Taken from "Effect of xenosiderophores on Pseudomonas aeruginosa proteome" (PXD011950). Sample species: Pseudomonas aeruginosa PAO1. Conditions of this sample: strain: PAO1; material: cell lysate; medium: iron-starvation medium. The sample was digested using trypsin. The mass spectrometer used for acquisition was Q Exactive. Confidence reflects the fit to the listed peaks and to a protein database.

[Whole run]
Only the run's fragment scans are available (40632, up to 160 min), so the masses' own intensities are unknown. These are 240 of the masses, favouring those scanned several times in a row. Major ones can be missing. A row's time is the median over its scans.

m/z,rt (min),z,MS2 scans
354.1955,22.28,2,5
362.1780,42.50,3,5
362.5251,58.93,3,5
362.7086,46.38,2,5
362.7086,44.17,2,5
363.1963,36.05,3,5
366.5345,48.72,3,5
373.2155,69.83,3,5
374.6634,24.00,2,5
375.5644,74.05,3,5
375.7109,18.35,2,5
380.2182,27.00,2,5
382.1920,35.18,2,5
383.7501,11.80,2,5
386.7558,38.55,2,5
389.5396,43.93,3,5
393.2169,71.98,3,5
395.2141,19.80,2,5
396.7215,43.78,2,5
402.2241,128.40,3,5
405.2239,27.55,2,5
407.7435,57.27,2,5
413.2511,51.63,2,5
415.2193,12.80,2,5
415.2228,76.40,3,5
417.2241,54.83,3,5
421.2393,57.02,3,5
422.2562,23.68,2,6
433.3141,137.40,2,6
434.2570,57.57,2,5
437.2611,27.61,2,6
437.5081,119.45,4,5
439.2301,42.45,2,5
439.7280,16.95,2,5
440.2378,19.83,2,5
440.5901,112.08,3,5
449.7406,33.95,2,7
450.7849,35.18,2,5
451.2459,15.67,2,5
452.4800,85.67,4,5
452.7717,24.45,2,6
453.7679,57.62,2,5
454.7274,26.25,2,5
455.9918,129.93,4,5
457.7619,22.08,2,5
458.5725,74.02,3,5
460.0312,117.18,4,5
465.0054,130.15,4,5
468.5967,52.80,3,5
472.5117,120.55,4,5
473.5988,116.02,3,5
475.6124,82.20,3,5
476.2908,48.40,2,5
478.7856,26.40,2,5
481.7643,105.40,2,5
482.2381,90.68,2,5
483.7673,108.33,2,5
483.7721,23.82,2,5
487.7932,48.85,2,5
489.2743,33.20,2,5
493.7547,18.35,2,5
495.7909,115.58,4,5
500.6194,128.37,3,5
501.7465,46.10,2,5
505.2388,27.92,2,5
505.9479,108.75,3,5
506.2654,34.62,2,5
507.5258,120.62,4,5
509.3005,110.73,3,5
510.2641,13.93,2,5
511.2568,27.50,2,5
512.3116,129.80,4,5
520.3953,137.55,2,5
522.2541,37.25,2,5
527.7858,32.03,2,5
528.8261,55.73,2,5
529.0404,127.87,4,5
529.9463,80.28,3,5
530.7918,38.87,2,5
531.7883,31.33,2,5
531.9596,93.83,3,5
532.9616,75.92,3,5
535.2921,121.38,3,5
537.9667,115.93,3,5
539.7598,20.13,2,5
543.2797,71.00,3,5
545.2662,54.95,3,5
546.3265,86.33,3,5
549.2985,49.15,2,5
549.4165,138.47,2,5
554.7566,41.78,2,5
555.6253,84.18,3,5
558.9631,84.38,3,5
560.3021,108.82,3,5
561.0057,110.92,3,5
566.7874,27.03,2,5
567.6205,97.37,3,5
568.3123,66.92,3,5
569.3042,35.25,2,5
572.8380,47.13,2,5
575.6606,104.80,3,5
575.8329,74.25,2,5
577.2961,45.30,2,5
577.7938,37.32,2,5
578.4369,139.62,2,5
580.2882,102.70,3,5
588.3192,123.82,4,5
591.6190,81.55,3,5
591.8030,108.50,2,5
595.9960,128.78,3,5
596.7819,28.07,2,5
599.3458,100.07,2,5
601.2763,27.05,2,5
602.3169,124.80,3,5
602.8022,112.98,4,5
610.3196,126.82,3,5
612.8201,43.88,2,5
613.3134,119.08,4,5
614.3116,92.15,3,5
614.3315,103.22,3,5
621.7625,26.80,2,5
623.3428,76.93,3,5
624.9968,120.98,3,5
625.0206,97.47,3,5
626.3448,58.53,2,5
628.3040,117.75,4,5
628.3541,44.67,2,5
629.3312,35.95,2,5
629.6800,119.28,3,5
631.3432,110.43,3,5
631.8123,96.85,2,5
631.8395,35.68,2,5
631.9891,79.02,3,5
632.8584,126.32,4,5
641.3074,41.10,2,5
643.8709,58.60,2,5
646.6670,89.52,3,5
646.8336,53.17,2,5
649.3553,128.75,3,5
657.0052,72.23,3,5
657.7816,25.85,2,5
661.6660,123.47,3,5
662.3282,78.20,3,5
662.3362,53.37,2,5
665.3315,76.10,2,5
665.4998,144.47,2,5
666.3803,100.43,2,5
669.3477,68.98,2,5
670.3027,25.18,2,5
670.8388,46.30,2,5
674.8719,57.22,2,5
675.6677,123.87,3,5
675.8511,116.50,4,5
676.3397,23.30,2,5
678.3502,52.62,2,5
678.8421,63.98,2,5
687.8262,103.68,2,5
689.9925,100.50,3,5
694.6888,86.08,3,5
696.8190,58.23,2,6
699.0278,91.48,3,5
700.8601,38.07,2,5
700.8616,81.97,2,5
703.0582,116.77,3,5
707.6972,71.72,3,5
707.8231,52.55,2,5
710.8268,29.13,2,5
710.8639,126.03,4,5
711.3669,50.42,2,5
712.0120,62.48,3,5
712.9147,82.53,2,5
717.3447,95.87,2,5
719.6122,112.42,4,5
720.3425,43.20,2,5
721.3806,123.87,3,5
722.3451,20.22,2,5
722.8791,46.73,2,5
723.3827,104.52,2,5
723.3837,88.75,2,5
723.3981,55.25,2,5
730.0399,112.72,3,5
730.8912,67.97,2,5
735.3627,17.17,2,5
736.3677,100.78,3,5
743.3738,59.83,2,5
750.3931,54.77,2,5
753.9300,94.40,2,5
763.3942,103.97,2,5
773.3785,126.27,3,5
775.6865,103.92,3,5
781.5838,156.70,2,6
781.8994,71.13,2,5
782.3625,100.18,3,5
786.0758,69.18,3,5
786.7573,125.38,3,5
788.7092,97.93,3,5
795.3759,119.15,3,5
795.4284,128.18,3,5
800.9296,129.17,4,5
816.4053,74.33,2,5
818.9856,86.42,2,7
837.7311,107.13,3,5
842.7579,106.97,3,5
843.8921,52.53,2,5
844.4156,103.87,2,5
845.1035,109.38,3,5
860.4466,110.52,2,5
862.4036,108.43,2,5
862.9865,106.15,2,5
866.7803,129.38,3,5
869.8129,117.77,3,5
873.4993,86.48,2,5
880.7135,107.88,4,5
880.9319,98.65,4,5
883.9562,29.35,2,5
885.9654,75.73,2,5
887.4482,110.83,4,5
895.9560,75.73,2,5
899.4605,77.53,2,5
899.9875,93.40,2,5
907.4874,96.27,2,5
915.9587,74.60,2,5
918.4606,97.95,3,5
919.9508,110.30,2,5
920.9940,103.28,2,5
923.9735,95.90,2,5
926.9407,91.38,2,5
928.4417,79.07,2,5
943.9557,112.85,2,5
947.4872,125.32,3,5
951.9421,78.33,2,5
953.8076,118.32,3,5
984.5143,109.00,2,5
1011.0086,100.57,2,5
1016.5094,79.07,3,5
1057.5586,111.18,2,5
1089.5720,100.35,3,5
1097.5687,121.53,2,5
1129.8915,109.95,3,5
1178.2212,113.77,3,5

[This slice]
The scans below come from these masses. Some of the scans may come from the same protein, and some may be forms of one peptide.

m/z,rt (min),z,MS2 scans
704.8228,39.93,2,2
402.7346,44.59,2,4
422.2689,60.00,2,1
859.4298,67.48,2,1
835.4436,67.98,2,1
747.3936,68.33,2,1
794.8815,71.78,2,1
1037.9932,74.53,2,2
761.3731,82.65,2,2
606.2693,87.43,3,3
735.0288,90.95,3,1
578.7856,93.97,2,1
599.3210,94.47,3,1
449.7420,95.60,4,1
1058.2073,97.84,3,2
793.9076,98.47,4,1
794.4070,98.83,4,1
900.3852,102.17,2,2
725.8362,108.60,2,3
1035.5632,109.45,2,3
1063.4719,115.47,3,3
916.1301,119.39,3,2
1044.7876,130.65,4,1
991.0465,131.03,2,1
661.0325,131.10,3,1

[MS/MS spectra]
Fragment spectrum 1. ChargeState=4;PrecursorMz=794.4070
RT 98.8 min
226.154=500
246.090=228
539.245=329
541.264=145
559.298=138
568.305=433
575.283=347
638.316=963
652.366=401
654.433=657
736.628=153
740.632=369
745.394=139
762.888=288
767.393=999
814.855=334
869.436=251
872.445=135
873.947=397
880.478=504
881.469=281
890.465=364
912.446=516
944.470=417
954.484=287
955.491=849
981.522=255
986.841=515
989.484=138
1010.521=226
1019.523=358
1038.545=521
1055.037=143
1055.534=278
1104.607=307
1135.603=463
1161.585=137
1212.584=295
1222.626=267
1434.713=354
Assignment: LTPPASGEVPKDYAPKSPDSPGTLDATYGLK with an M+2 precursor (prob. 0.90)
From: Z-ring associated protein G (PA4441, Q9HVX4)
Peak labels:
226.154=500 <internal-PK>
246.090=228 <none>
539.245=329 <internal-PPASGE>
541.264=145 <internal-PASGEV>
559.298=138 <y11-H2O++>
568.305=433 <y11++>
575.283=347 <internal-PKDYA>
638.316=963 <none>
652.366=401 <y6+>
654.433=657 <none>
736.628=153 <none>
740.632=369 <none>
745.394=139 <none>
762.888=288 <none>
767.393=999 <y7+>
814.855=334 <none>
869.436=251 <y25+++>
872.445=135 <none>
873.947=397 <y17++>
880.478=504 <y8+>
881.469=281 <none>
890.465=364 <none>
912.446=516 <none>
944.470=417 <none>
954.484=287 <y28+++>
955.491=849 <none>
981.522=255 <y9+>
986.841=515 <y29+++>
989.484=138 <none>
1010.521=226 <b20-H2O++>
1019.523=358 <b20++>
1038.545=521 <y10+>
1055.037=143 <none>
1055.534=278 <none>
1104.607=307 <none>
1135.603=463 <y11+>
1161.585=137 <none>
1212.584=295 <none>
1222.626=267 <y12+>
1434.713=354 <y14+>

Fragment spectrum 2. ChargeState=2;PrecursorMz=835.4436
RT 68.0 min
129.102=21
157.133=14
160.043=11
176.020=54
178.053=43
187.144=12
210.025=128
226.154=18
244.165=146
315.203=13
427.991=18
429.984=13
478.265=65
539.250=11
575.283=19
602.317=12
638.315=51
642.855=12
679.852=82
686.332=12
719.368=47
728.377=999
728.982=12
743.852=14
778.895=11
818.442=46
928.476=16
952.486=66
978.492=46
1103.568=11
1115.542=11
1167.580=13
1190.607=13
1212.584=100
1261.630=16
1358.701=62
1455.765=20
Assignment: LTPPASGEVPKDYAPK (prob. 0.99)
From: Z-ring associated protein G (PA4441, Q9HVX4)
Peak labels:
129.102=21 <y1-H2O+>
157.133=14 <none>
160.043=11 <none>
176.020=54 <none>
178.053=43 <none>
187.144=12 <a2+>
210.025=128 <none>
226.154=18 <y2-H2O+>
244.165=146 <y2+>
315.203=13 <y3+>
427.991=18 <none>
429.984=13 <none>
478.265=65 <y4+>
539.250=11 <internal-PPASGE>
575.283=19 <y5-H2O+>
602.317=12 <none>
638.315=51 <none>
642.855=12 <none>
679.852=82 <y13++>
686.332=12 <none>
719.368=47 <y14-H2O++>
728.377=999 <y14++>
728.982=12 <none>
743.852=14 <none>
778.895=11 <y15++>
818.442=46 <y7+>
928.476=16 <none>
952.486=66 <none>
978.492=46 <none>
1103.568=11 <y10+>
1115.542=11 <none>
1167.580=13 <none>
1190.607=13 <y11+>
1212.584=100 <none>
1261.630=16 <y12+>
1358.701=62 <y13+>
1455.765=20 <y14+>

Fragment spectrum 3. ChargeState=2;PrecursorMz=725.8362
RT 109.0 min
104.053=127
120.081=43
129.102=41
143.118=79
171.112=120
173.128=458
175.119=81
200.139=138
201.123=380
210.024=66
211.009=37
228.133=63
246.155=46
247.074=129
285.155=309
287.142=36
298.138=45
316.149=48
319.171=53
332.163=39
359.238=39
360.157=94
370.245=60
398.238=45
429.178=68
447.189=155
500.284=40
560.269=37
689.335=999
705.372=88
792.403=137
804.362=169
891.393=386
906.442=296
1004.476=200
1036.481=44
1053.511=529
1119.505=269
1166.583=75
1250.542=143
Assignment: SLMDLSDPSWSGR (prob. 0.99)
From: Ferric iron-binding periplasmic protein HitA (hitA, Q9HVA8)
Peak labels:
104.053=127 <immonium M>
120.081=43 <none>
129.102=41 <none>
143.118=79 <none>
171.112=120 <none>
173.128=458 <a2+>
175.119=81 <y1+>
200.139=138 <none>
201.123=380 <b2+>
210.024=66 <none>
211.009=37 <none>
228.133=63 <none>
246.155=46 <none>
247.074=129 <internal-MD>
285.155=309 <none>
287.142=36 <none>
298.138=45 <internal-DLS-H2O>
316.149=48 <internal-DLS>
319.171=53 <y3+>
332.163=39 <b3+>
359.238=39 <none>
360.157=94 <internal-LMD>
370.245=60 <none>
398.238=45 <none>
429.178=68 <b4-H2O+>
447.189=155 <b4+>
500.284=40 <none>
560.269=37 <b5+>
689.335=999 <y6+>
705.372=88 <none>
792.403=137 <none>
804.362=169 <y7+>
891.393=386 <y8+>
906.442=296 <none>
1004.476=200 <y9+>
1036.481=44 <none>
1053.511=529 <none>
1119.505=269 <y10+>
1166.583=75 <none>
1250.542=143 <y11+>

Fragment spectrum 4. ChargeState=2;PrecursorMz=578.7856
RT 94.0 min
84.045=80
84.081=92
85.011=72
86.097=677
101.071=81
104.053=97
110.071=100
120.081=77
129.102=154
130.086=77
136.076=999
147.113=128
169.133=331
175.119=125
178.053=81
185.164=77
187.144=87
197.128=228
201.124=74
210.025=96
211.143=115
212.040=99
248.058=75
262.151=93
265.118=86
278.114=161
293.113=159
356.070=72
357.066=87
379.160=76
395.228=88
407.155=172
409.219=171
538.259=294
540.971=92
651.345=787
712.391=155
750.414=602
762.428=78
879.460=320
Assignment: GGYEVLEFSR (prob. 0.99)
From: DUF4893 domain-containing protein (PA1639, Q9I386)
Peak labels:
84.045=80 <immonium E-H2O>
84.081=92 <none>
85.011=72 <none>
86.097=677 <immonium L/I>
101.071=81 <none>
104.053=97 <none>
110.071=100 <none>
120.081=77 <immonium F>
129.102=154 <none>
130.086=77 <none>
136.076=999 <immonium Y>
147.113=128 <none>
169.133=331 <none>
175.119=125 <y1+>
178.053=81 <none>
185.164=77 <none>
187.144=87 <none>
197.128=228 <none>
201.124=74 <none>
210.025=96 <none>
211.143=115 <none>
212.040=99 <none>
248.058=75 <none>
262.151=93 <y2+>
265.118=86 <internal-YE-CO>
278.114=161 <b3+>
293.113=159 <internal-YE>
356.070=72 <none>
357.066=87 <none>
379.160=76 <a4+>
395.228=88 <none>
407.155=172 <b4+>
409.219=171 <y3+>
538.259=294 <y4+>
540.971=92 <none>
651.345=787 <y5+>
712.391=155 <none>
750.414=602 <y6+>
762.428=78 <none>
879.460=320 <y7+>

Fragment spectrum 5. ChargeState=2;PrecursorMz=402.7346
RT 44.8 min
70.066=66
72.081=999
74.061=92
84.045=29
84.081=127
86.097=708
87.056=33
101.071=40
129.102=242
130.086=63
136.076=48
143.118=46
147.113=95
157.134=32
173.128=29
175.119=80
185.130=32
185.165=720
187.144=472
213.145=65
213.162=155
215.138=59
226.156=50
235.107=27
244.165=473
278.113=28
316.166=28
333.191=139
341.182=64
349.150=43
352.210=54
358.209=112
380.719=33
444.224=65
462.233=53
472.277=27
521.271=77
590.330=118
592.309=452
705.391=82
Assignment: VLAYNPK (prob. 0.99)
From: Ferric iron-binding periplasmic protein HitA (hitA, Q9HVA8)
Peak labels:
70.066=66 <immonium P>
72.081=999 <immonium V>
74.061=92 <none>
84.045=29 <none>
84.081=127 <immonium K-NH3>
86.097=708 <immonium L/I>
87.056=33 <immonium N>
101.071=40 <none>
129.102=242 <y1-H2O+>
130.086=63 <y1-NH3+>
136.076=48 <immonium Y>
143.118=46 <none>
147.113=95 <y1+>
157.134=32 <internal-LA-CO>
173.128=29 <none>
175.119=80 <none>
185.130=32 <internal-LA>
185.165=720 <a2+>
187.144=472 <none>
213.145=65 <none>
213.162=155 <b2+>
215.138=59 <none>
226.156=50 <y2-H2O+>
235.107=27 <internal-AY>
244.165=473 <y2+>
278.113=28 <internal-YN>
316.166=28 <none>
333.191=139 <none>
341.182=64 <y3-NH3+>
349.150=43 <internal-AYN>
352.210=54 <none>
358.209=112 <y3+>
380.719=33 <none>
444.224=65 <none>
462.233=53 <internal-LAYN>
472.277=27 <none>
521.271=77 <y4+>
590.330=118 <none>
592.309=452 <y5+>
705.391=82 <y6+>

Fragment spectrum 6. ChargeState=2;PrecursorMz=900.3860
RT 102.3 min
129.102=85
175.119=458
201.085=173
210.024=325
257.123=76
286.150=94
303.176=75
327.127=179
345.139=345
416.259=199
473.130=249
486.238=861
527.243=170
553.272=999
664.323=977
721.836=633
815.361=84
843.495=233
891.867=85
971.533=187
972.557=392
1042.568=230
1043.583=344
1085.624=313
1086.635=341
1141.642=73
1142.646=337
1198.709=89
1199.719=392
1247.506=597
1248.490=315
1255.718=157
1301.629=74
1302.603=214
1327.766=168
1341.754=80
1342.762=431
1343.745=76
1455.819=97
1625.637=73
Assignment: [Gln->pyro-Glu]-QMDDLQDRFDSYQR (prob. 0.99)
From: Z-ring associated protein G (PA4441, Q9HVX4)
Peak labels:
129.102=85 <none>
175.119=458 <y1+>
201.085=173 <none>
210.024=325 <none>
257.123=76 <none>
286.150=94 <y2-NH3+>
303.176=75 <y2+>
327.127=179 <none>
345.139=345 <none>
416.259=199 <none>
473.130=249 <b4+>
486.238=861 <y7++>
527.243=170 <none>
553.272=999 <y4+>
664.323=977 <y10++>
721.836=633 <y11++>
815.361=84 <y6+>
843.495=233 <none>
891.867=85 <precursor-NH3++>
971.533=187 <none>
972.557=392 <none>
1042.568=230 <none>
1043.583=344 <none>
1085.624=313 <none>
1086.635=341 <none>
1141.642=73 <none>
1142.646=337 <none>
1198.709=89 <none>
1199.719=392 <none>
1247.506=597 <b10+>
1248.490=315 <none>
1255.718=157 <none>
1301.629=74 <none>
1302.603=214 <none>
1327.766=168 <none>
1341.754=80 <none>
1342.762=431 <none>
1343.745=76 <none>
1455.819=97 <none>
1625.637=73 <b13+>

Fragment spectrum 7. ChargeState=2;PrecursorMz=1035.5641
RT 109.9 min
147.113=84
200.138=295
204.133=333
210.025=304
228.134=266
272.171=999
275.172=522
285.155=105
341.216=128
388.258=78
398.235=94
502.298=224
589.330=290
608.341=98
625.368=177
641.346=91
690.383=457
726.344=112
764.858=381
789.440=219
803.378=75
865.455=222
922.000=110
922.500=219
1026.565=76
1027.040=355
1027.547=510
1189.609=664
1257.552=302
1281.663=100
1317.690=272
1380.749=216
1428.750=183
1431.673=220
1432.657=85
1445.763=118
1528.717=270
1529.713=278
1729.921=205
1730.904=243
Assignment: NLLGNLQKGDEVVTSGGIAGK (prob. 0.99)
From: Sec translocon accessory complex subunit YajC (PA3822, Q9HXI0)
Peak labels:
147.113=84 <y1+>
200.138=295 <a2+>
204.133=333 <y2+>
210.025=304 <none>
228.134=266 <b2+>
272.171=999 <none>
275.172=522 <y3+>
285.155=105 <internal-LGN>
341.216=128 <b3+>
388.258=78 <y4+>
398.235=94 <b4+>
502.298=224 <y6+>
589.330=290 <y7+>
608.341=98 <b6-NH3+>
625.368=177 <b6+>
641.346=91 <b12++>
690.383=457 <y8+>
726.344=112 <none>
764.858=381 <none>
789.440=219 <y9+>
803.378=75 <none>
865.455=222 <y18++>
922.000=110 <y19++>
922.500=219 <y19++ iso1>
1026.565=76 <precursor-H2O++>
1027.040=355 <precursor-NH3++>
1027.547=510 <precursor-NH3++ iso1>
1189.609=664 <y13+>
1257.552=302 <none>
1281.663=100 <b12+>
1317.690=272 <y14+>
1380.749=216 <b13+>
1428.750=183 <y15-NH3+>
1431.673=220 <none>
1432.657=85 <none>
1445.763=118 <y15+>
1528.717=270 <none>
1529.713=278 <none>
1729.921=205 <y18+>
1730.904=243 <none>

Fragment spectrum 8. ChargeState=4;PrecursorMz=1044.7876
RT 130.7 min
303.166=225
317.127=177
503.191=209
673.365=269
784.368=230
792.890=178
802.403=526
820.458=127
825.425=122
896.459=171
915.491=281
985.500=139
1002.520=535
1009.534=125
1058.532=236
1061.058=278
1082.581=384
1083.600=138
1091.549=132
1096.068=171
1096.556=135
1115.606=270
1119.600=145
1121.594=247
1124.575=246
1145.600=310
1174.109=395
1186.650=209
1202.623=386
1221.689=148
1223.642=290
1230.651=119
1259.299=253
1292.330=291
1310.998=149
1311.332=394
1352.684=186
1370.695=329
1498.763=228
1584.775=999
Assignment: GMQADPALKPFAELDPPKLTPADLGEASEALSLERDVGLN (prob. 0.90)
From: Ferric iron-binding periplasmic protein HitA (hitA, Q9HVA8)
Peak labels:
303.166=225 <y3+>
317.127=177 <b3+>
503.191=209 <b5+>
673.365=269 <y6+>
784.368=230 <b8+>
792.890=178 <b15++>
802.403=526 <y7+>
820.458=127 <none>
825.425=122 <none>
896.459=171 <none>
915.491=281 <y8+>
985.500=139 <y9-NH3+>
1002.520=535 <y9+>
1009.534=125 <none>
1058.532=236 <none>
1061.058=278 <b20++>
1082.581=384 <none>
1083.600=138 <none>
1091.549=132 <none>
1096.068=171 <none>
1096.556=135 <none>
1115.606=270 <y10+>
1119.600=145 <none>
1121.594=247 <none>
1124.575=246 <none>
1145.600=310 <none>
1174.109=395 <none>
1186.650=209 <y11+>
1202.623=386 <b23++>
1221.689=148 <none>
1223.642=290 <none>
1230.651=119 <none>
1259.299=253 <none>
1292.330=291 <none>
1310.998=149 <b38+++>
1311.332=394 <b38+++ iso1>
1352.684=186 <none>
1370.695=329 <none>
1498.763=228 <none>
1584.775=999 <b15+>

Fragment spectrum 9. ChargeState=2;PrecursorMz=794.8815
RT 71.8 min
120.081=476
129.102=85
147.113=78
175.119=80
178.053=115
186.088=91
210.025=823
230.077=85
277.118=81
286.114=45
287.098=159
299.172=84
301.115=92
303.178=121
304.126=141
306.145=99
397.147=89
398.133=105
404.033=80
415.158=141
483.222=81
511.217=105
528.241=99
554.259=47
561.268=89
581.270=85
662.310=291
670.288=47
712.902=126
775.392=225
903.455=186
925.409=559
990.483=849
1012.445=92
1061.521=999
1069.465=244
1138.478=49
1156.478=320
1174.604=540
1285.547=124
Assignment: GGDGQLASQITEEGAR (prob. 0.99)
From: Ferric iron-binding periplasmic protein HitA (hitA, Q9HVA8)
Peak labels:
120.081=476 <none>
129.102=85 <none>
147.113=78 <none>
175.119=80 <y1+>
178.053=115 <none>
186.088=91 <internal-GQ>
210.025=823 <none>
230.077=85 <b3+>
277.118=81 <none>
286.114=45 <none>
287.098=159 <b4+>
299.172=84 <internal-GQL>
301.115=92 <internal-DGQ>
303.178=121 <y3+>
304.126=141 <none>
306.145=99 <none>
397.147=89 <b5-H2O+>
398.133=105 <b5-NH3+>
404.033=80 <none>
415.158=141 <b5+>
483.222=81 <none>
511.217=105 <b6-NH3+>
528.241=99 <b6+>
554.259=47 <none>
561.268=89 <y5+>
581.270=85 <b7-H2O+>
662.310=291 <y6+>
670.288=47 <none>
712.902=126 <none>
775.392=225 <y7+>
903.455=186 <y8+>
925.409=559 <none>
990.483=849 <y9+>
1012.445=92 <none>
1061.521=999 <y10+>
1069.465=244 <none>
1138.478=49 <none>
1156.478=320 <none>
1174.604=540 <y11+>
1285.547=124 <none>
Probable second peptide in the scan: TGFESGSPASC[Carbamidomethyl]DTFK, charge 2, m/z 795.84; its peaks: y1+ 147.113, b3+ 306.145, y5+ 670.288, y8+ 925.409, y9+ 1012.445, y10+ 1069.465

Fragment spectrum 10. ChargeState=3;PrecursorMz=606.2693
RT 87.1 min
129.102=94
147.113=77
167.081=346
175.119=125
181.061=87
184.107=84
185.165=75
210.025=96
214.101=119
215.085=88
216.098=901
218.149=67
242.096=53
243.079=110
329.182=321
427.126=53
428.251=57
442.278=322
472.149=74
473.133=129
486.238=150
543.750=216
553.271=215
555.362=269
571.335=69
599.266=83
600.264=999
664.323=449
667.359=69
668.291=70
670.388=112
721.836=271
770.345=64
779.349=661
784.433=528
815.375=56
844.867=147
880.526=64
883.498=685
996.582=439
Relative to scan 6, the neutral mass is about 17.03 Da heavier. Recurring here: that scan's y1+, y4+, y6+, y7++, y10++ and y11++.
Assignment: QMDDLQDRFDSYQR (prob. 0.99)
From: Z-ring associated protein G (PA4441, Q9HVX4)
Peak labels:
129.102=94 <none>
147.113=77 <none>
167.081=346 <none>
175.119=125 <y1+>
181.061=87 <none>
184.107=84 <none>
185.165=75 <none>
210.025=96 <none>
214.101=119 <none>
215.085=88 <none>
216.098=901 <none>
218.149=67 <none>
242.096=53 <b2-H2O+>
243.079=110 <b2-NH3+>
329.182=321 <none>
427.126=53 <none>
428.251=57 <none>
442.278=322 <none>
472.149=74 <b4-H2O+>
473.133=129 <b4-NH3+>
486.238=150 <y7++>
543.750=216 <y8++>
553.271=215 <y4+>
555.362=269 <none>
571.335=69 <none>
599.266=83 <y9-NH3++>
600.264=999 <precursor-H2O+++>
664.323=449 <y10++>
667.359=69 <none>
668.291=70 <none>
670.388=112 <none>
721.836=271 <y11++>
770.345=64 <y12-H2O++>
779.349=661 <y12++>
784.433=528 <none>
815.375=56 <y6+>
844.867=147 <y13++>
880.526=64 <none>
883.498=685 <none>
996.582=439 <none>
Probable second peptide in the scan: SQIVNDLPLGR, charge 2, m/z 606.34; its peaks: b2+ 216.098, b3+ 329.182, b4+ 428.251, y4+ 442.278, y5+ 555.362, y6+ 670.388, y7+ 784.433, y8+ 883.498, y9+ 996.582

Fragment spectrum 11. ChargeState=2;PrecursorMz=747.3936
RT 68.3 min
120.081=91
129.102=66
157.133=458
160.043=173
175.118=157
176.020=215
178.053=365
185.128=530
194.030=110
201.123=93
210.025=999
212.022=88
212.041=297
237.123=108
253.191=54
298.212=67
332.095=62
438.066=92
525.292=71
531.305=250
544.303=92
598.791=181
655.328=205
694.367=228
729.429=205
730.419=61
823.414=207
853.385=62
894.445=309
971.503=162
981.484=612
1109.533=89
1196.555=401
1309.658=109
Assignment: AILSQSAEYPMRK (prob. 0.99)
From: Ferric iron-binding periplasmic protein HitA (hitA, Q9HVA8)
Peak labels:
120.081=91 <none>
129.102=66 <y1-H2O+>
157.133=458 <a2+>
160.043=173 <none>
175.118=157 <none>
176.020=215 <none>
178.053=365 <none>
185.128=530 <b2+>
194.030=110 <none>
201.123=93 <internal-LS>
210.025=999 <none>
212.022=88 <none>
212.041=297 <none>
237.123=108 <none>
253.191=54 <none>
298.212=67 <b3+>
332.095=62 <none>
438.066=92 <none>
525.292=71 <none>
531.305=250 <y4+>
544.303=92 <none>
598.791=181 <y10++>
655.328=205 <y11++>
694.367=228 <y5+>
729.429=205 <none>
730.419=61 <none>
823.414=207 <y6+>
853.385=62 <none>
894.445=309 <y7+>
971.503=162 <none>
981.484=612 <y8+>
1109.533=89 <y9+>
1196.555=401 <y10+>
1309.658=109 <y11+>

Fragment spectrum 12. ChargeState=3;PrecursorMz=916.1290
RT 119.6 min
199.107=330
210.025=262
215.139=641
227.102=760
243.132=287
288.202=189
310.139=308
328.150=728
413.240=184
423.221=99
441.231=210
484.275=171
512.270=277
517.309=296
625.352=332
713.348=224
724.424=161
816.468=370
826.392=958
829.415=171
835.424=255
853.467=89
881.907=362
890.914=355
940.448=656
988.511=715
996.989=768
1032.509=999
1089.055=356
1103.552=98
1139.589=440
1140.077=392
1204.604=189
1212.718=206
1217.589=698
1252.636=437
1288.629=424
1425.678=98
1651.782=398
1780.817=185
Assignment: LEPETLALVEPEHAGGN[Deamidated]GDWIGITAR (prob. 0.98)
From: Ferric iron-binding periplasmic protein HitA (hitA, Q9HVA8)
Peak labels:
199.107=330 <internal-EP-CO>
210.025=262 <none>
215.139=641 <a2+>
227.102=760 <internal-EP>
243.132=287 <b2+>
288.202=189 <none>
310.139=308 <internal-PET-H2O>
328.150=728 <internal-PET>
413.240=184 <internal-ALVE>
423.221=99 <none>
441.231=210 <internal-PETL>
484.275=171 <none>
512.270=277 <internal-PETLA>
517.309=296 <y5+>
625.352=332 <internal-PETLAL>
713.348=224 <y14++>
724.424=161 <none>
816.468=370 <y7+>
826.392=958 <y16++>
829.415=171 <none>
835.424=255 <none>
853.467=89 <none>
881.907=362 <y17-H2O++>
890.914=355 <y17++>
940.448=656 <y18++>
988.511=715 <y9+>
996.989=768 <y19++>
1032.509=999 <y20++>
1089.055=356 <y21++>
1103.552=98 <y10+>
1139.589=440 <y22++>
1140.077=392 <none>
1204.604=189 <none>
1212.718=206 <none>
1217.589=698 <y12+>
1252.636=437 <y24++>
1288.629=424 <y13+>
1425.678=98 <y14+>
1651.782=398 <y16+>
1780.817=185 <y17+>

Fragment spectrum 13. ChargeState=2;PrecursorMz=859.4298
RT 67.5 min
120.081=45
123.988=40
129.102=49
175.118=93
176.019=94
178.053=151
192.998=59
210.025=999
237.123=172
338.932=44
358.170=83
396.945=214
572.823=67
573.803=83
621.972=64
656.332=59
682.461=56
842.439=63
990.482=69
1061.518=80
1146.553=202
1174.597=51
Assignment: KGGDGQLASQITEEGAR with an M+1 precursor (prob. 0.90)
From: Ferric iron-binding periplasmic protein HitA (hitA, Q9HVA8)
Peak labels:
120.081=45 <none>
123.988=40 <none>
129.102=49 <none>
175.118=93 <y1+>
176.019=94 <none>
178.053=151 <none>
192.998=59 <none>
210.025=999 <none>
237.123=172 <none>
338.932=44 <none>
358.170=83 <b4+>
396.945=214 <none>
572.823=67 <none>
573.803=83 <none>
621.972=64 <none>
656.332=59 <b7+>
682.461=56 <none>
842.439=63 <none>
990.482=69 <y9+>
1061.518=80 <y10+>
1146.553=202 <none>
1174.597=51 <y11+>

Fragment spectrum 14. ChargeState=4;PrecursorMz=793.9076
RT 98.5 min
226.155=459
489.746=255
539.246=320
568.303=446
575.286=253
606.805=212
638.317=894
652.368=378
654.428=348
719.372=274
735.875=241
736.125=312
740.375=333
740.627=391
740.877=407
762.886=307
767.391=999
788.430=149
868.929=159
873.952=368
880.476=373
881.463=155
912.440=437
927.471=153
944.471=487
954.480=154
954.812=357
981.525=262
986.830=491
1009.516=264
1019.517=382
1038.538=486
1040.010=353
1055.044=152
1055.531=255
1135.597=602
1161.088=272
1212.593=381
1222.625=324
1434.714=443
Assignment: LTPPASGEVPKDYAPKSPDSPGTLDATYGLK (prob. 0.90)
From: Z-ring associated protein G (PA4441, Q9HVX4)
Peak labels:
226.155=459 <internal-PK>
489.746=255 <none>
539.246=320 <internal-PPASGE>
568.303=446 <y11++>
575.286=253 <internal-PKDYA>
606.805=212 <none>
638.317=894 <none>
652.368=378 <y6+>
654.428=348 <none>
719.372=274 <none>
735.875=241 <none>
736.125=312 <none>
740.375=333 <y29++++>
740.627=391 <y29++++ iso1>
740.877=407 <y29++++ iso2>
762.886=307 <none>
767.391=999 <y7+>
788.430=149 <none>
868.929=159 <none>
873.952=368 <y17++>
880.476=373 <y8+>
881.463=155 <none>
912.440=437 <none>
927.471=153 <none>
944.471=487 <none>
954.480=154 <y28+++>
954.812=357 <y28+++ iso1>
981.525=262 <y9+>
986.830=491 <y29+++>
1009.516=264 <b30+++>
1019.517=382 <b20++>
1038.538=486 <y10+>
1040.010=353 <y20-NH3++>
1055.044=152 <none>
1055.531=255 <none>
1135.597=602 <y11+>
1161.088=272 <y22++>
1212.593=381 <none>
1222.625=324 <y12+>
1434.714=443 <y14+>

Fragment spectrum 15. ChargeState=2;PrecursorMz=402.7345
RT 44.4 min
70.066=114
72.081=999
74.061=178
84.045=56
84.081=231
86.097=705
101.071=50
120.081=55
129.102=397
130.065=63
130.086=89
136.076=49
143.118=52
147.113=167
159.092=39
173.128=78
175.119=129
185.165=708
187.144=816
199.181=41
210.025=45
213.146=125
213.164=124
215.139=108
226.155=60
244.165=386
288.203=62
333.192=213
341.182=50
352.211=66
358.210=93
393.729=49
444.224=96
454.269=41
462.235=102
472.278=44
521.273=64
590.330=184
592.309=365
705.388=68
Same precursor as scan 5 and at about the same time. The peaks in common include that scan's b2+, y1+, y2+, y3+, y4+, y5+ and y6+.
Assignment: VLAYNPK (prob. 0.99)
From: Ferric iron-binding periplasmic protein HitA (hitA, Q9HVA8)
Peak labels:
70.066=114 <immonium P>
72.081=999 <immonium V>
74.061=178 <none>
84.045=56 <none>
84.081=231 <immonium K-NH3>
86.097=705 <immonium L/I>
101.071=50 <none>
120.081=55 <none>
129.102=397 <y1-H2O+>
130.065=63 <none>
130.086=89 <y1-NH3+>
136.076=49 <immonium Y>
143.118=52 <none>
147.113=167 <y1+>
159.092=39 <none>
173.128=78 <none>
175.119=129 <none>
185.165=708 <a2+>
187.144=816 <none>
199.181=41 <none>
210.025=45 <none>
213.146=125 <none>
213.164=124 <b2+>
215.139=108 <none>
226.155=60 <y2-H2O+>
244.165=386 <y2+>
288.203=62 <none>
333.192=213 <none>
341.182=50 <y3-NH3+>
352.211=66 <none>
358.210=93 <y3+>
393.729=49 <precursor-H2O++>
444.224=96 <none>
454.269=41 <none>
462.235=102 <internal-LAYN>
472.278=44 <none>
521.273=64 <y4+>
590.330=184 <none>
592.309=365 <y5+>
705.388=68 <y6+>

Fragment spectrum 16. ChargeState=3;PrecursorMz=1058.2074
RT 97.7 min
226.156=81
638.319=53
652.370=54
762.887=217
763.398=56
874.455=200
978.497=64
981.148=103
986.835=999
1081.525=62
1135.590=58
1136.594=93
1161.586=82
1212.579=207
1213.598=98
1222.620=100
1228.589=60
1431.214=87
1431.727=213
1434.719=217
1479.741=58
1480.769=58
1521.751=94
Same neutral mass as scan 14, at another charge. Recurring here: that scan's y6+, y11+, y12+, y14+ and y29+++.
Assignment: LTPPASGEVPKDYAPKSPDSPGTLDATYGLK (prob. 0.60); else something unlisted (prob. 0.40)
From: Z-ring associated protein G (PA4441, Q9HVX4), if the peptide is right
Peak labels:
226.156=81 <none>
638.319=53 <none>
652.370=54 <y6+>
762.887=217 <none>
763.398=56 <none>
874.455=200 <none>
978.497=64 <none>
981.148=103 <none>
986.835=999 <y29+++>
1081.525=62 <none>
1135.590=58 <y11+>
1136.594=93 <none>
1161.586=82 <none>
1212.579=207 <none>
1213.598=98 <none>
1222.620=100 <y12+>
1228.589=60 <none>
1431.214=87 <y28++>
1431.727=213 <y28++ iso1>
1434.719=217 <y14+>
1479.741=58 <y29++>
1480.769=58 <none>
1521.751=94 <y15+>

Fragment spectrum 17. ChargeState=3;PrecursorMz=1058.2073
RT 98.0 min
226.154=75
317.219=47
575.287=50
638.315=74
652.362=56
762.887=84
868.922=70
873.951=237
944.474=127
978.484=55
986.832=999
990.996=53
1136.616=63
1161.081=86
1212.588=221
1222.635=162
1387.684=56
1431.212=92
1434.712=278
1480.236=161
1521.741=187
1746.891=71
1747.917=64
The same neutral mass as scan 14, in a different charge state and at about the same time. Recurring here: that scan's y6+, y12+, y14+, y17++, y22++ and y29+++.
Assignment: LTPPASGEVPKDYAPKSPDSPGTLDATYGLK (prob. 0.90)
From: Z-ring associated protein G (PA4441, Q9HVX4)
Peak labels:
226.154=75 <none>
317.219=47 <y3+>
575.287=50 <none>
638.315=74 <none>
652.362=56 <y6+>
762.887=84 <none>
868.922=70 <none>
873.951=237 <y17++>
944.474=127 <none>
978.484=55 <none>
986.832=999 <y29+++>
990.996=53 <y19++>
1136.616=63 <none>
1161.081=86 <y22++>
1212.588=221 <none>
1222.635=162 <y12+>
1387.684=56 <none>
1431.212=92 <y28++>
1434.712=278 <y14+>
1480.236=161 <none>
1521.741=187 <y15+>
1746.891=71 <y17+>
1747.917=64 <none>

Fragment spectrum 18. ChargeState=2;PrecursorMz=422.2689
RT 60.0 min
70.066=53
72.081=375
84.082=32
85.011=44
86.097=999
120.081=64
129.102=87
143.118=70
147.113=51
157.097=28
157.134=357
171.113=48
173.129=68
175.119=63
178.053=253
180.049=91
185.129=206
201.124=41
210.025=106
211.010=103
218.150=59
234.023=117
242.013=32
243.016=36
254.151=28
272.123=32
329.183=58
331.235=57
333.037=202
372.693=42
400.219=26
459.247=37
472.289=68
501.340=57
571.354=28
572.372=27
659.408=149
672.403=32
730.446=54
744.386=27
Assignment: LASAGLLAK (prob. 0.99)
From: Ferric iron-binding periplasmic protein HitA (hitA, Q9HVA8)
Peak labels:
70.066=53 <none>
72.081=375 <none>
84.082=32 <immonium K-NH3>
85.011=44 <none>
86.097=999 <immonium L/I>
120.081=64 <none>
129.102=87 <y1-H2O+>
143.118=70 <internal-GL-CO>
147.113=51 <y1+>
157.097=28 <none>
157.134=357 <a2+>
171.113=48 <internal-GL>
173.129=68 <none>
175.119=63 <none>
178.053=253 <none>
180.049=91 <none>
185.129=206 <b2+>
201.124=41 <y2-NH3+>
210.025=106 <none>
211.010=103 <none>
218.150=59 <y2+>
234.023=117 <none>
242.013=32 <none>
243.016=36 <none>
254.151=28 <b3-H2O+>
272.123=32 <none>
329.183=58 <internal-SAGL>
331.235=57 <y3+>
333.037=202 <none>
372.693=42 <none>
400.219=26 <b5+>
459.247=37 <none>
472.289=68 <none>
501.340=57 <y5+>
571.354=28 <none>
572.372=27 <y6+>
659.408=149 <y7+>
672.403=32 <none>
730.446=54 <y8+>
744.386=27 <none>

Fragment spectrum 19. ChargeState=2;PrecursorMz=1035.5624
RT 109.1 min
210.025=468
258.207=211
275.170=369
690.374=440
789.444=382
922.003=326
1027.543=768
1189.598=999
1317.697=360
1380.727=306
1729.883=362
Same precursor as scan 7. Shared peaks include scan 7's b13+, y3+, y8+, y9+, y13+, y14+ and y19++.
Assignment: NLLGNLQKGDEVVTSGGIAGK (prob. 0.90)
From: Sec translocon accessory complex subunit YajC (PA3822, Q9HXI0)
Peak labels:
210.025=468 <none>
258.207=211 <none>
275.170=369 <y3+>
690.374=440 <y8+>
789.444=382 <y9+>
922.003=326 <y19++>
1027.543=768 <none>
1189.598=999 <y13+>
1317.697=360 <y14+>
1380.727=306 <b13+>
1729.883=362 <y18+>

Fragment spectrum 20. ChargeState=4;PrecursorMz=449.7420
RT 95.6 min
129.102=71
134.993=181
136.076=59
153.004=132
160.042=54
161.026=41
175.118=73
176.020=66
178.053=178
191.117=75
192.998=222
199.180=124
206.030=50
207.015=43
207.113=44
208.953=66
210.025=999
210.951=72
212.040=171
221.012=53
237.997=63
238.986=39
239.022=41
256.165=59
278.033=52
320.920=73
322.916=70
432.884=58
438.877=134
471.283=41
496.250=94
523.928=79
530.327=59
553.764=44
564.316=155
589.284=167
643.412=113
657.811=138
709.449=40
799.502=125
Assignment: LLAALHADEAYPAERR (prob. 0.90)
From: Z-ring associated protein G (PA4441, Q9HVX4)
Peak labels:
129.102=71 <none>
134.993=181 <none>
136.076=59 <immonium Y>
153.004=132 <none>
160.042=54 <none>
161.026=41 <none>
175.118=73 <y1+>
176.020=66 <none>
178.053=178 <none>
191.117=75 <none>
192.998=222 <none>
199.180=124 <a2+>
206.030=50 <none>
207.015=43 <none>
207.113=44 <none>
208.953=66 <none>
210.025=999 <none>
210.951=72 <none>
212.040=171 <none>
221.012=53 <none>
237.997=63 <none>
238.986=39 <none>
239.022=41 <none>
256.165=59 <internal-LAA>
278.033=52 <none>
320.920=73 <none>
322.916=70 <none>
432.884=58 <none>
438.877=134 <y11+++>
471.283=41 <none>
496.250=94 <y8++>
523.928=79 <y14+++>
530.327=59 <none>
553.764=44 <y9++>
564.316=155 <none>
589.284=167 <y10++>
643.412=113 <none>
657.811=138 <y11++>
709.449=40 <none>
799.502=125 <none>

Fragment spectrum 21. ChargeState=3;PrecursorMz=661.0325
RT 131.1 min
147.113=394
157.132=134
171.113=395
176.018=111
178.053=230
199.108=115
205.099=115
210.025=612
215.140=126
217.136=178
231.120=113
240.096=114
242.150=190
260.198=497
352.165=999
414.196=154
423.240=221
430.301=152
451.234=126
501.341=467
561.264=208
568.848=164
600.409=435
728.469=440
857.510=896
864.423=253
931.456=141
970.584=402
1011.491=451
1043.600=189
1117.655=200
Assignment: FGFVPTSGAFLEQVAAVIK (prob. 0.99)
From: Ferric iron-binding periplasmic protein HitA (hitA, Q9HVA8)
Peak labels:
147.113=394 <y1+>
157.132=134 <none>
171.113=395 <internal-VA>
176.018=111 <none>
178.053=230 <none>
199.108=115 <internal-PT>
205.099=115 <b2+>
210.025=612 <none>
215.140=126 <none>
217.136=178 <none>
231.120=113 <none>
240.096=114 <none>
242.150=190 <internal-VAA>
260.198=497 <y2+>
352.165=999 <b3+>
414.196=154 <internal-PTSGA>
423.240=221 <a4+>
430.301=152 <y4+>
451.234=126 <b4+>
501.341=467 <y5+>
561.264=208 <internal-PTSGAF>
568.848=164 <none>
600.409=435 <y6+>
728.469=440 <y7+>
857.510=896 <y8+>
864.423=253 <b9+>
931.456=141 <none>
970.584=402 <y9+>
1011.491=451 <b10+>
1043.600=189 <none>
1117.655=200 <y10+>

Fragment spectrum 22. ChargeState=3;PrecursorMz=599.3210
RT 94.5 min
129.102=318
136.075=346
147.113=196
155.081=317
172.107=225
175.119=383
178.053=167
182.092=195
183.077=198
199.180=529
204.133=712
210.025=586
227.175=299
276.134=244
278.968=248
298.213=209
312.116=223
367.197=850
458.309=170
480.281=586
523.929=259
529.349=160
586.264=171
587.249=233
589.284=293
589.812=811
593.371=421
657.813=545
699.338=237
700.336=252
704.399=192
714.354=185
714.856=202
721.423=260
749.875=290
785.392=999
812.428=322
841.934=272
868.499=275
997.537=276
The same neutral mass as scan 20, at another charge. Shared peaks include scan 20's y1+, y10++, y11++ and y14+++.
Assignment: LLAALHADEAYPAERR (prob. 0.90)
From: Z-ring associated protein G (PA4441, Q9HVX4)
Peak labels:
129.102=318 <none>
136.075=346 <immonium Y>
147.113=196 <none>
155.081=317 <none>
172.107=225 <none>
175.119=383 <y1+>
178.053=167 <none>
182.092=195 <none>
183.077=198 <none>
199.180=529 <a2+>
204.133=712 <none>
210.025=586 <none>
227.175=299 <b2+>
276.134=244 <none>
278.968=248 <none>
298.213=209 <b3+>
312.116=223 <none>
367.197=850 <none>
458.309=170 <none>
480.281=586 <none>
523.929=259 <y14+++>
529.349=160 <none>
586.264=171 <none>
587.249=233 <none>
589.284=293 <y10++>
589.812=811 <none>
593.371=421 <none>
657.813=545 <y11++>
699.338=237 <none>
700.336=252 <none>
704.399=192 <none>
714.354=185 <y12++>
714.856=202 <y12++ iso1>
721.423=260 <none>
749.875=290 <y13++>
785.392=999 <y14++>
812.428=322 <none>
841.934=272 <y15++>
868.499=275 <none>
997.537=276 <none>
Probable second peptide in the scan: QAEFQILYGK, charge 2, m/z 598.82; its peaks: y1+ 147.113, y2+ 204.133, y3+ 367.197, y4+ 480.281, y6+ 721.423, y8+ 997.537

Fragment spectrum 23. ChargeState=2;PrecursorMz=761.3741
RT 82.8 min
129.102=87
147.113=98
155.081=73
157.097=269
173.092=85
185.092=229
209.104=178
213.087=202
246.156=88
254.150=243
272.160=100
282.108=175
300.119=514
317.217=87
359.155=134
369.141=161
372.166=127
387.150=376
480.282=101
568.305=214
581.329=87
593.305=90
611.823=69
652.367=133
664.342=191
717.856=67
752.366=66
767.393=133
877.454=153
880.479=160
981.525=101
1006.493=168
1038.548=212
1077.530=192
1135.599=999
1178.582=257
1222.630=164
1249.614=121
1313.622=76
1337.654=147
Relative to scan 17, this peptide measures about 1650.87 Da lighter. Recurring here: that scan's y3+, y6+ and y12+.
Assignment: SPDSPGTLDATYGLK (prob. 0.99)
From: Z-ring associated protein G (PA4441, Q9HVX4)
Peak labels:
129.102=87 <y1-H2O+>
147.113=98 <y1+>
155.081=73 <internal-PG>
157.097=269 <a2+>
173.092=85 <none>
185.092=229 <b2+>
209.104=178 <none>
213.087=202 <internal-PD>
246.156=88 <none>
254.150=243 <none>
272.160=100 <none>
282.108=175 <b3-H2O+>
300.119=514 <b3+>
317.217=87 <y3+>
359.155=134 <a4+>
369.141=161 <b4-H2O+>
372.166=127 <none>
387.150=376 <b4+>
480.282=101 <y4+>
568.305=214 <y11++>
581.329=87 <y5+>
593.305=90 <none>
611.823=69 <y12++>
652.367=133 <y6+>
664.342=191 <none>
717.856=67 <y14++>
752.366=66 <precursor-H2O++>
767.393=133 <y7+>
877.454=153 <none>
880.479=160 <y8+>
981.525=101 <y9+>
1006.493=168 <none>
1038.548=212 <y10+>
1077.530=192 <none>
1135.599=999 <y11+>
1178.582=257 <none>
1222.630=164 <y12+>
1249.614=121 <none>
1313.622=76 <none>
1337.654=147 <y13+>
Probable second peptide in the scan: ATVATAENVAAFEAR, charge 2, m/z 760.89; its peaks: b2+ 173.092, y2+ 246.156, b3+ 272.160, y5+ 593.305, y6+ 664.342, y8+ 877.454, y9+ 1006.493, y10+ 1077.530, y11+ 1178.582, y12+ 1249.614

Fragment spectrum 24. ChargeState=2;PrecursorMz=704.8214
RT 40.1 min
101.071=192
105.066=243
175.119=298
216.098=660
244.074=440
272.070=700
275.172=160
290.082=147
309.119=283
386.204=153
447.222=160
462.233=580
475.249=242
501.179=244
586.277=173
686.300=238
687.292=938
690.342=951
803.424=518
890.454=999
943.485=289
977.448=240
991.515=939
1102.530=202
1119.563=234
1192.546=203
Assignment: EC[Carbamidomethyl]QTSLSQAEQK (prob. 0.99)
From: Exodeoxyribonuclease 7 small subunit (xseB, Q9HWY5)
Peak labels:
101.071=192 <immonium Q>
105.066=243 <none>
175.119=298 <none>
216.098=660 <internal-SQ>
244.074=440 <none>
272.070=700 <b2-H2O+>
275.172=160 <y2+>
290.082=147 <b2+>
309.119=283 <none>
386.204=153 <y3-H2O+>
447.222=160 <none>
462.233=580 <none>
475.249=242 <y4+>
501.179=244 <b4-H2O+>
586.277=173 <y5-NH3+>
686.300=238 <none>
687.292=938 <none>
690.342=951 <y6+>
803.424=518 <y7+>
890.454=999 <y8+>
943.485=289 <none>
977.448=240 <none>
991.515=939 <y9+>
1102.530=202 <y10-NH3+>
1119.563=234 <y10+>
1192.546=203 <none>

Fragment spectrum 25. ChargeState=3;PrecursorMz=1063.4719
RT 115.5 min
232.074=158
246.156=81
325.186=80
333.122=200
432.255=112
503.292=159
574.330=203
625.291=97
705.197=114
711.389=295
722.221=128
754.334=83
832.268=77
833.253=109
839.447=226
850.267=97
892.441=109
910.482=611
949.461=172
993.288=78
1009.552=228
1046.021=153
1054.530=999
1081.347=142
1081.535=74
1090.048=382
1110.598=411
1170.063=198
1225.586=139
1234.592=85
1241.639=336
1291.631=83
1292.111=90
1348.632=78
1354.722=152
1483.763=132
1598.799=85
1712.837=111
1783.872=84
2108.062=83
Assignment: not identified

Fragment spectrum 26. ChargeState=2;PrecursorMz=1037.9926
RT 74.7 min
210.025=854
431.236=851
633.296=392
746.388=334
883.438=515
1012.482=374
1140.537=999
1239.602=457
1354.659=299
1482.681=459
Assignment: LTQSYQDVQEHLSDGAQR (prob. 0.99)
From: Z-ring associated protein G (PA4441, Q9HVX4)
Peak labels:
210.025=854 <none>
431.236=851 <y4+>
633.296=392 <y6+>
746.388=334 <y7+>
883.438=515 <y8+>
1012.482=374 <y9+>
1140.537=999 <y10+>
1239.602=457 <y11+>
1354.659=299 <none>
1482.681=459 <y13+>

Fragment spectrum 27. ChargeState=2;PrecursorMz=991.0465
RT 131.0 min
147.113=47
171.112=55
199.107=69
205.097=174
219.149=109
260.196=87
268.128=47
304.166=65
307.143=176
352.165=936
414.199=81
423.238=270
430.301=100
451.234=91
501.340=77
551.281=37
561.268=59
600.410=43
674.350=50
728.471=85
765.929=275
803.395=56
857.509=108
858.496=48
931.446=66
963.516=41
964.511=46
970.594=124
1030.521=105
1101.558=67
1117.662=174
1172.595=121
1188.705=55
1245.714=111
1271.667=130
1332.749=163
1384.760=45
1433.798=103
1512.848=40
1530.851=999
The same neutral mass as scan 21, in a different charge state and at about the same time. The peaks in common include scan 21's y2+, y4+, y5+, y6+, y7+, y8+, y9+ and y10+.
Assignment: FGFVPTSGAFLEQVAAVIK (prob. 0.99)
From: Ferric iron-binding periplasmic protein HitA (hitA, Q9HVA8)
Peak labels:
147.113=47 <y1+>
171.112=55 <internal-VA>
199.107=69 <internal-PT>
205.097=174 <b2+>
219.149=109 <none>
260.196=87 <y2+>
268.128=47 <none>
304.166=65 <internal-GFV>
307.143=176 <none>
352.165=936 <b3+>
414.199=81 <internal-PTSGA>
423.238=270 <a4+>
430.301=100 <y4+>
451.234=91 <b4+>
501.340=77 <y5+>
551.281=37 <none>
561.268=59 <internal-PTSGAF>
600.410=43 <y6+>
674.350=50 <none>
728.471=85 <y7+>
765.929=275 <y15++>
803.395=56 <none>
857.509=108 <y8+>
858.496=48 <none>
931.446=66 <none>
963.516=41 <none>
964.511=46 <none>
970.594=124 <y9+>
1030.521=105 <none>
1101.558=67 <none>
1117.662=174 <y10+>
1172.595=121 <none>
1188.705=55 <y11+>
1245.714=111 <y12+>
1271.667=130 <none>
1332.749=163 <y13+>
1384.760=45 <none>
1433.798=103 <y14+>
1512.848=40 <y15-H2O+>
1530.851=999 <y15+>

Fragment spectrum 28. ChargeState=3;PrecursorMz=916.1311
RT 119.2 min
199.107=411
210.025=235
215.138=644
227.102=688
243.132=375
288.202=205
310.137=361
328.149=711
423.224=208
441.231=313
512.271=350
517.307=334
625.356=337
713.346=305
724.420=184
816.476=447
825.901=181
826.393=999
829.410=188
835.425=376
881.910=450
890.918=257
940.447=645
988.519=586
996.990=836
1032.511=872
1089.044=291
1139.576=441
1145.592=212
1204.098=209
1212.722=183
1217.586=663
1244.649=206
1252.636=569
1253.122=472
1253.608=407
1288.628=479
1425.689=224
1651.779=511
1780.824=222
Same precursor as scan 12 and at about the same time. The peaks in common include that scan's y16++, y17+, y17++, y18++, y19++, y20++, y21++ and y22++.
Assignment: LEPETLALVEPEHAGGN[Deamidated]GDWIGITAR (prob. 0.95)
From: Ferric iron-binding periplasmic protein HitA (hitA, Q9HVA8)
Peak labels:
199.107=411 <internal-EP-CO>
210.025=235 <none>
215.138=644 <a2+>
227.102=688 <internal-EP>
243.132=375 <b2+>
288.202=205 <none>
310.137=361 <internal-PET-H2O>
328.149=711 <internal-PET>
423.224=208 <none>
441.231=313 <internal-PETL>
512.271=350 <internal-PETLA>
517.307=334 <y5+>
625.356=337 <internal-PETLAL>
713.346=305 <y14++>
724.420=184 <none>
816.476=447 <y7+>
825.901=181 <none>
826.393=999 <y16++>
829.410=188 <none>
835.425=376 <none>
881.910=450 <y17-H2O++>
890.918=257 <y17++>
940.447=645 <y18++>
988.519=586 <y9+>
996.990=836 <y19++>
1032.511=872 <y20++>
1089.044=291 <y21++>
1139.576=441 <y22++>
1145.592=212 <none>
1204.098=209 <y23++>
1212.722=183 <none>
1217.586=663 <y12+>
1244.649=206 <none>
1252.636=569 <none>
1253.122=472 <none>
1253.608=407 <none>
1288.628=479 <y13+>
1425.689=224 <y14+>
1651.779=511 <y16+>
1780.824=222 <y17+>

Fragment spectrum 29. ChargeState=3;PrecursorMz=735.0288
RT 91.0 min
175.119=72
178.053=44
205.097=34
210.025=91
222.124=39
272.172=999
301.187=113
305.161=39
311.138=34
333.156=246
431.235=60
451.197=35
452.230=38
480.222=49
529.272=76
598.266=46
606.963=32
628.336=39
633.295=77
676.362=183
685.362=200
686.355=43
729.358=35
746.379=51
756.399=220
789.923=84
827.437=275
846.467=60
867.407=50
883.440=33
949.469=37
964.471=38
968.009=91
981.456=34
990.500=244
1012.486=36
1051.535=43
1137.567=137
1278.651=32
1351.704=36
Compared with scan 26, the neutral mass is about 128.09 Da heavier. Recurring here: scan 26's y4+, y6+, y7+, y8+ and y9+.
Assignment: KLTQSYQDVQEHLSDGAQR (prob. 0.90)
From: Z-ring associated protein G (PA4441, Q9HVX4)
Peak labels:
175.119=72 <y1+>
178.053=44 <none>
205.097=34 <none>
210.025=91 <none>
222.124=39 <none>
272.172=999 <none>
301.187=113 <none>
305.161=39 <none>
311.138=34 <none>
333.156=246 <none>
431.235=60 <y4+>
451.197=35 <none>
452.230=38 <none>
480.222=49 <none>
529.272=76 <none>
598.266=46 <none>
606.963=32 <none>
628.336=39 <none>
633.295=77 <y6+>
676.362=183 <none>
685.362=200 <none>
686.355=43 <none>
729.358=35 <b12++>
746.379=51 <y7+>
756.399=220 <none>
789.923=84 <none>
827.437=275 <none>
846.467=60 <none>
867.407=50 <none>
883.440=33 <y8+>
949.469=37 <none>
964.471=38 <b8+>
968.009=91 <none>
981.456=34 <y17++>
990.500=244 <none>
1012.486=36 <y9+>
1051.535=43 <none>
1137.567=137 <none>
1278.651=32 <none>
1351.704=36 <none>
Probable second peptide in the scan: FGQFYAAGVAADPR, charge 2, m/z 735.36; its peaks: b2+ 205.097, y2+ 272.172, b3+ 333.156, b4+ 480.222, y5+ 529.272, y7+ 685.362, y8+ 756.399, y9+ 827.437, y10+ 990.500, y11+ 1137.567

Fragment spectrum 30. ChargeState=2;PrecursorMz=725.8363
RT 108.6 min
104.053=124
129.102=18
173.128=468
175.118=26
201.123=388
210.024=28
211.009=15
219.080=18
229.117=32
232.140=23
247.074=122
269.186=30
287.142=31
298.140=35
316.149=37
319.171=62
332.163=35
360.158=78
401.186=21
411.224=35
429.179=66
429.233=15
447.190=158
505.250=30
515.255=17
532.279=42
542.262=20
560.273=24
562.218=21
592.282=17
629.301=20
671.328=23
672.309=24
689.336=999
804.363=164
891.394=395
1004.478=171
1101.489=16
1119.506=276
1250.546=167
The same precursor as scan 3 and at about the same time. Shared peaks include that scan's y1+, y3+, y6+, y7+, y8+, y9+, y10+ and y11+.
Assignment: SLMDLSDPSWSGR (prob. 0.99)
From: Ferric iron-binding periplasmic protein HitA (hitA, Q9HVA8)
Peak labels:
104.053=124 <immonium M>
129.102=18 <none>
173.128=468 <a2+>
175.118=26 <y1+>
201.123=388 <b2+>
210.024=28 <none>
211.009=15 <none>
219.080=18 <internal-MD-CO>
229.117=32 <internal-DL>
232.140=23 <y2+>
247.074=122 <internal-MD>
269.186=30 <none>
287.142=31 <none>
298.140=35 <internal-DLS-H2O>
316.149=37 <internal-DLS>
319.171=62 <y3+>
332.163=35 <b3+>
360.158=78 <internal-LMD>
401.186=21 <none>
411.224=35 <none>
429.179=66 <b4-H2O+>
429.233=15 <none>
447.190=158 <b4+>
505.250=30 <y4+>
515.255=17 <none>
532.279=42 <a5+>
542.262=20 <b5-H2O+>
560.273=24 <b5+>
562.218=21 <none>
592.282=17 <y5+>
629.301=20 <b6-H2O+>
671.328=23 <y6-H2O+>
672.309=24 <y6-NH3+>
689.336=999 <y6+>
804.363=164 <y7+>
891.394=395 <y8+>
1004.478=171 <y9+>
1101.489=16 <y10-H2O+>
1119.506=276 <y10+>
1250.546=167 <y11+>

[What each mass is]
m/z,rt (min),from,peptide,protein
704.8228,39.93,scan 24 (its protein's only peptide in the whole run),EC[Carbamidomethyl]QTSLSQAEQK,xseB (rests on one peptide)
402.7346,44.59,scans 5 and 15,VLAYNPK,hitA
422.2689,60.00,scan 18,LASAGLLAK,hitA
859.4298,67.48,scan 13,KGGDGQLASQITEEGAR with an M+1 precursor,hitA
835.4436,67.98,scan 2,LTPPASGEVPKDYAPK,Z-ring associated protein G (Q9HVX4)
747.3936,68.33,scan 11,AILSQSAEYPMRK,hitA
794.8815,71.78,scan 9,GGDGQLASQITEEGAR,hitA
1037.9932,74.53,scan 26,LTQSYQDVQEHLSDGAQR,Z-ring associated protein G (Q9HVX4)
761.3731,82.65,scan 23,SPDSPGTLDATYGLK,Z-ring associated protein G (Q9HVX4)
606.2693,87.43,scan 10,QMDDLQDRFDSYQR,Z-ring associated protein G (Q9HVX4)
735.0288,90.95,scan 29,KLTQSYQDVQEHLSDGAQR,Z-ring associated protein G (Q9HVX4)
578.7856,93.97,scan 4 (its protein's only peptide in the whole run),GGYEVLEFSR,DUF4893 domain-containing protein (Q9I386) (rests on one peptide)
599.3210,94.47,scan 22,LLAALHADEAYPAERR,Z-ring associated protein G (Q9HVX4)
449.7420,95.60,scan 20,LLAALHADEAYPAERR,Z-ring associated protein G (Q9HVX4)
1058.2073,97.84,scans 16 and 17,LTPPASGEVPKDYAPKSPDSPGTLDATYGLK,Z-ring associated protein G (Q9HVX4)
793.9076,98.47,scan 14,LTPPASGEVPKDYAPKSPDSPGTLDATYGLK,Z-ring associated protein G (Q9HVX4)
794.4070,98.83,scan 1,LTPPASGEVPKDYAPKSPDSPGTLDATYGLK with an M+2 precursor,Z-ring associated protein G (Q9HVX4)
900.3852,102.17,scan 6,[Gln->pyro-Glu]-QMDDLQDRFDSYQR,Z-ring associated protein G (Q9HVX4)
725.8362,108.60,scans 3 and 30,SLMDLSDPSWSGR,hitA
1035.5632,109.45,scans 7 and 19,NLLGNLQKGDEVVTSGGIAGK,Sec translocon accessory complex subunit YajC (Q9HXI0)
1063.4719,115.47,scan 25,unassigned,-
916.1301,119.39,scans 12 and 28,LEPETLALVEPEHAGGN[Deamidated]GDWIGITAR,hitA
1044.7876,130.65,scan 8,GMQADPALKPFAELDPPKLTPADLGEASEALSLERDVGLN,hitA
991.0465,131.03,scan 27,FGFVPTSGAFLEQVAAVIK,hitA
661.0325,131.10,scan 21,FGFVPTSGAFLEQVAAVIK,hitA

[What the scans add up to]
- Scans 1, 2, 6, 10, 14, 17, 20, 22, 23, 26 and 29: 7 peptides of Z-ring associated protein G (PA4441, Q9HVX4). These scans cover residues 40-53, 68-86, 97-112 and 115-145 of its 148 residues. Scan 16 may belong here too.
- Scans 3, 5, 8, 9, 11, 12, 13, 15, 18, 21, 27, 28 and 30: 9 peptides of Ferric iron-binding periplasmic protein HitA (hitA, Q9HVA8). These scans cover residues 62-78, 95-129, 132-138, 148-179 and 283-335 of its 335 residues.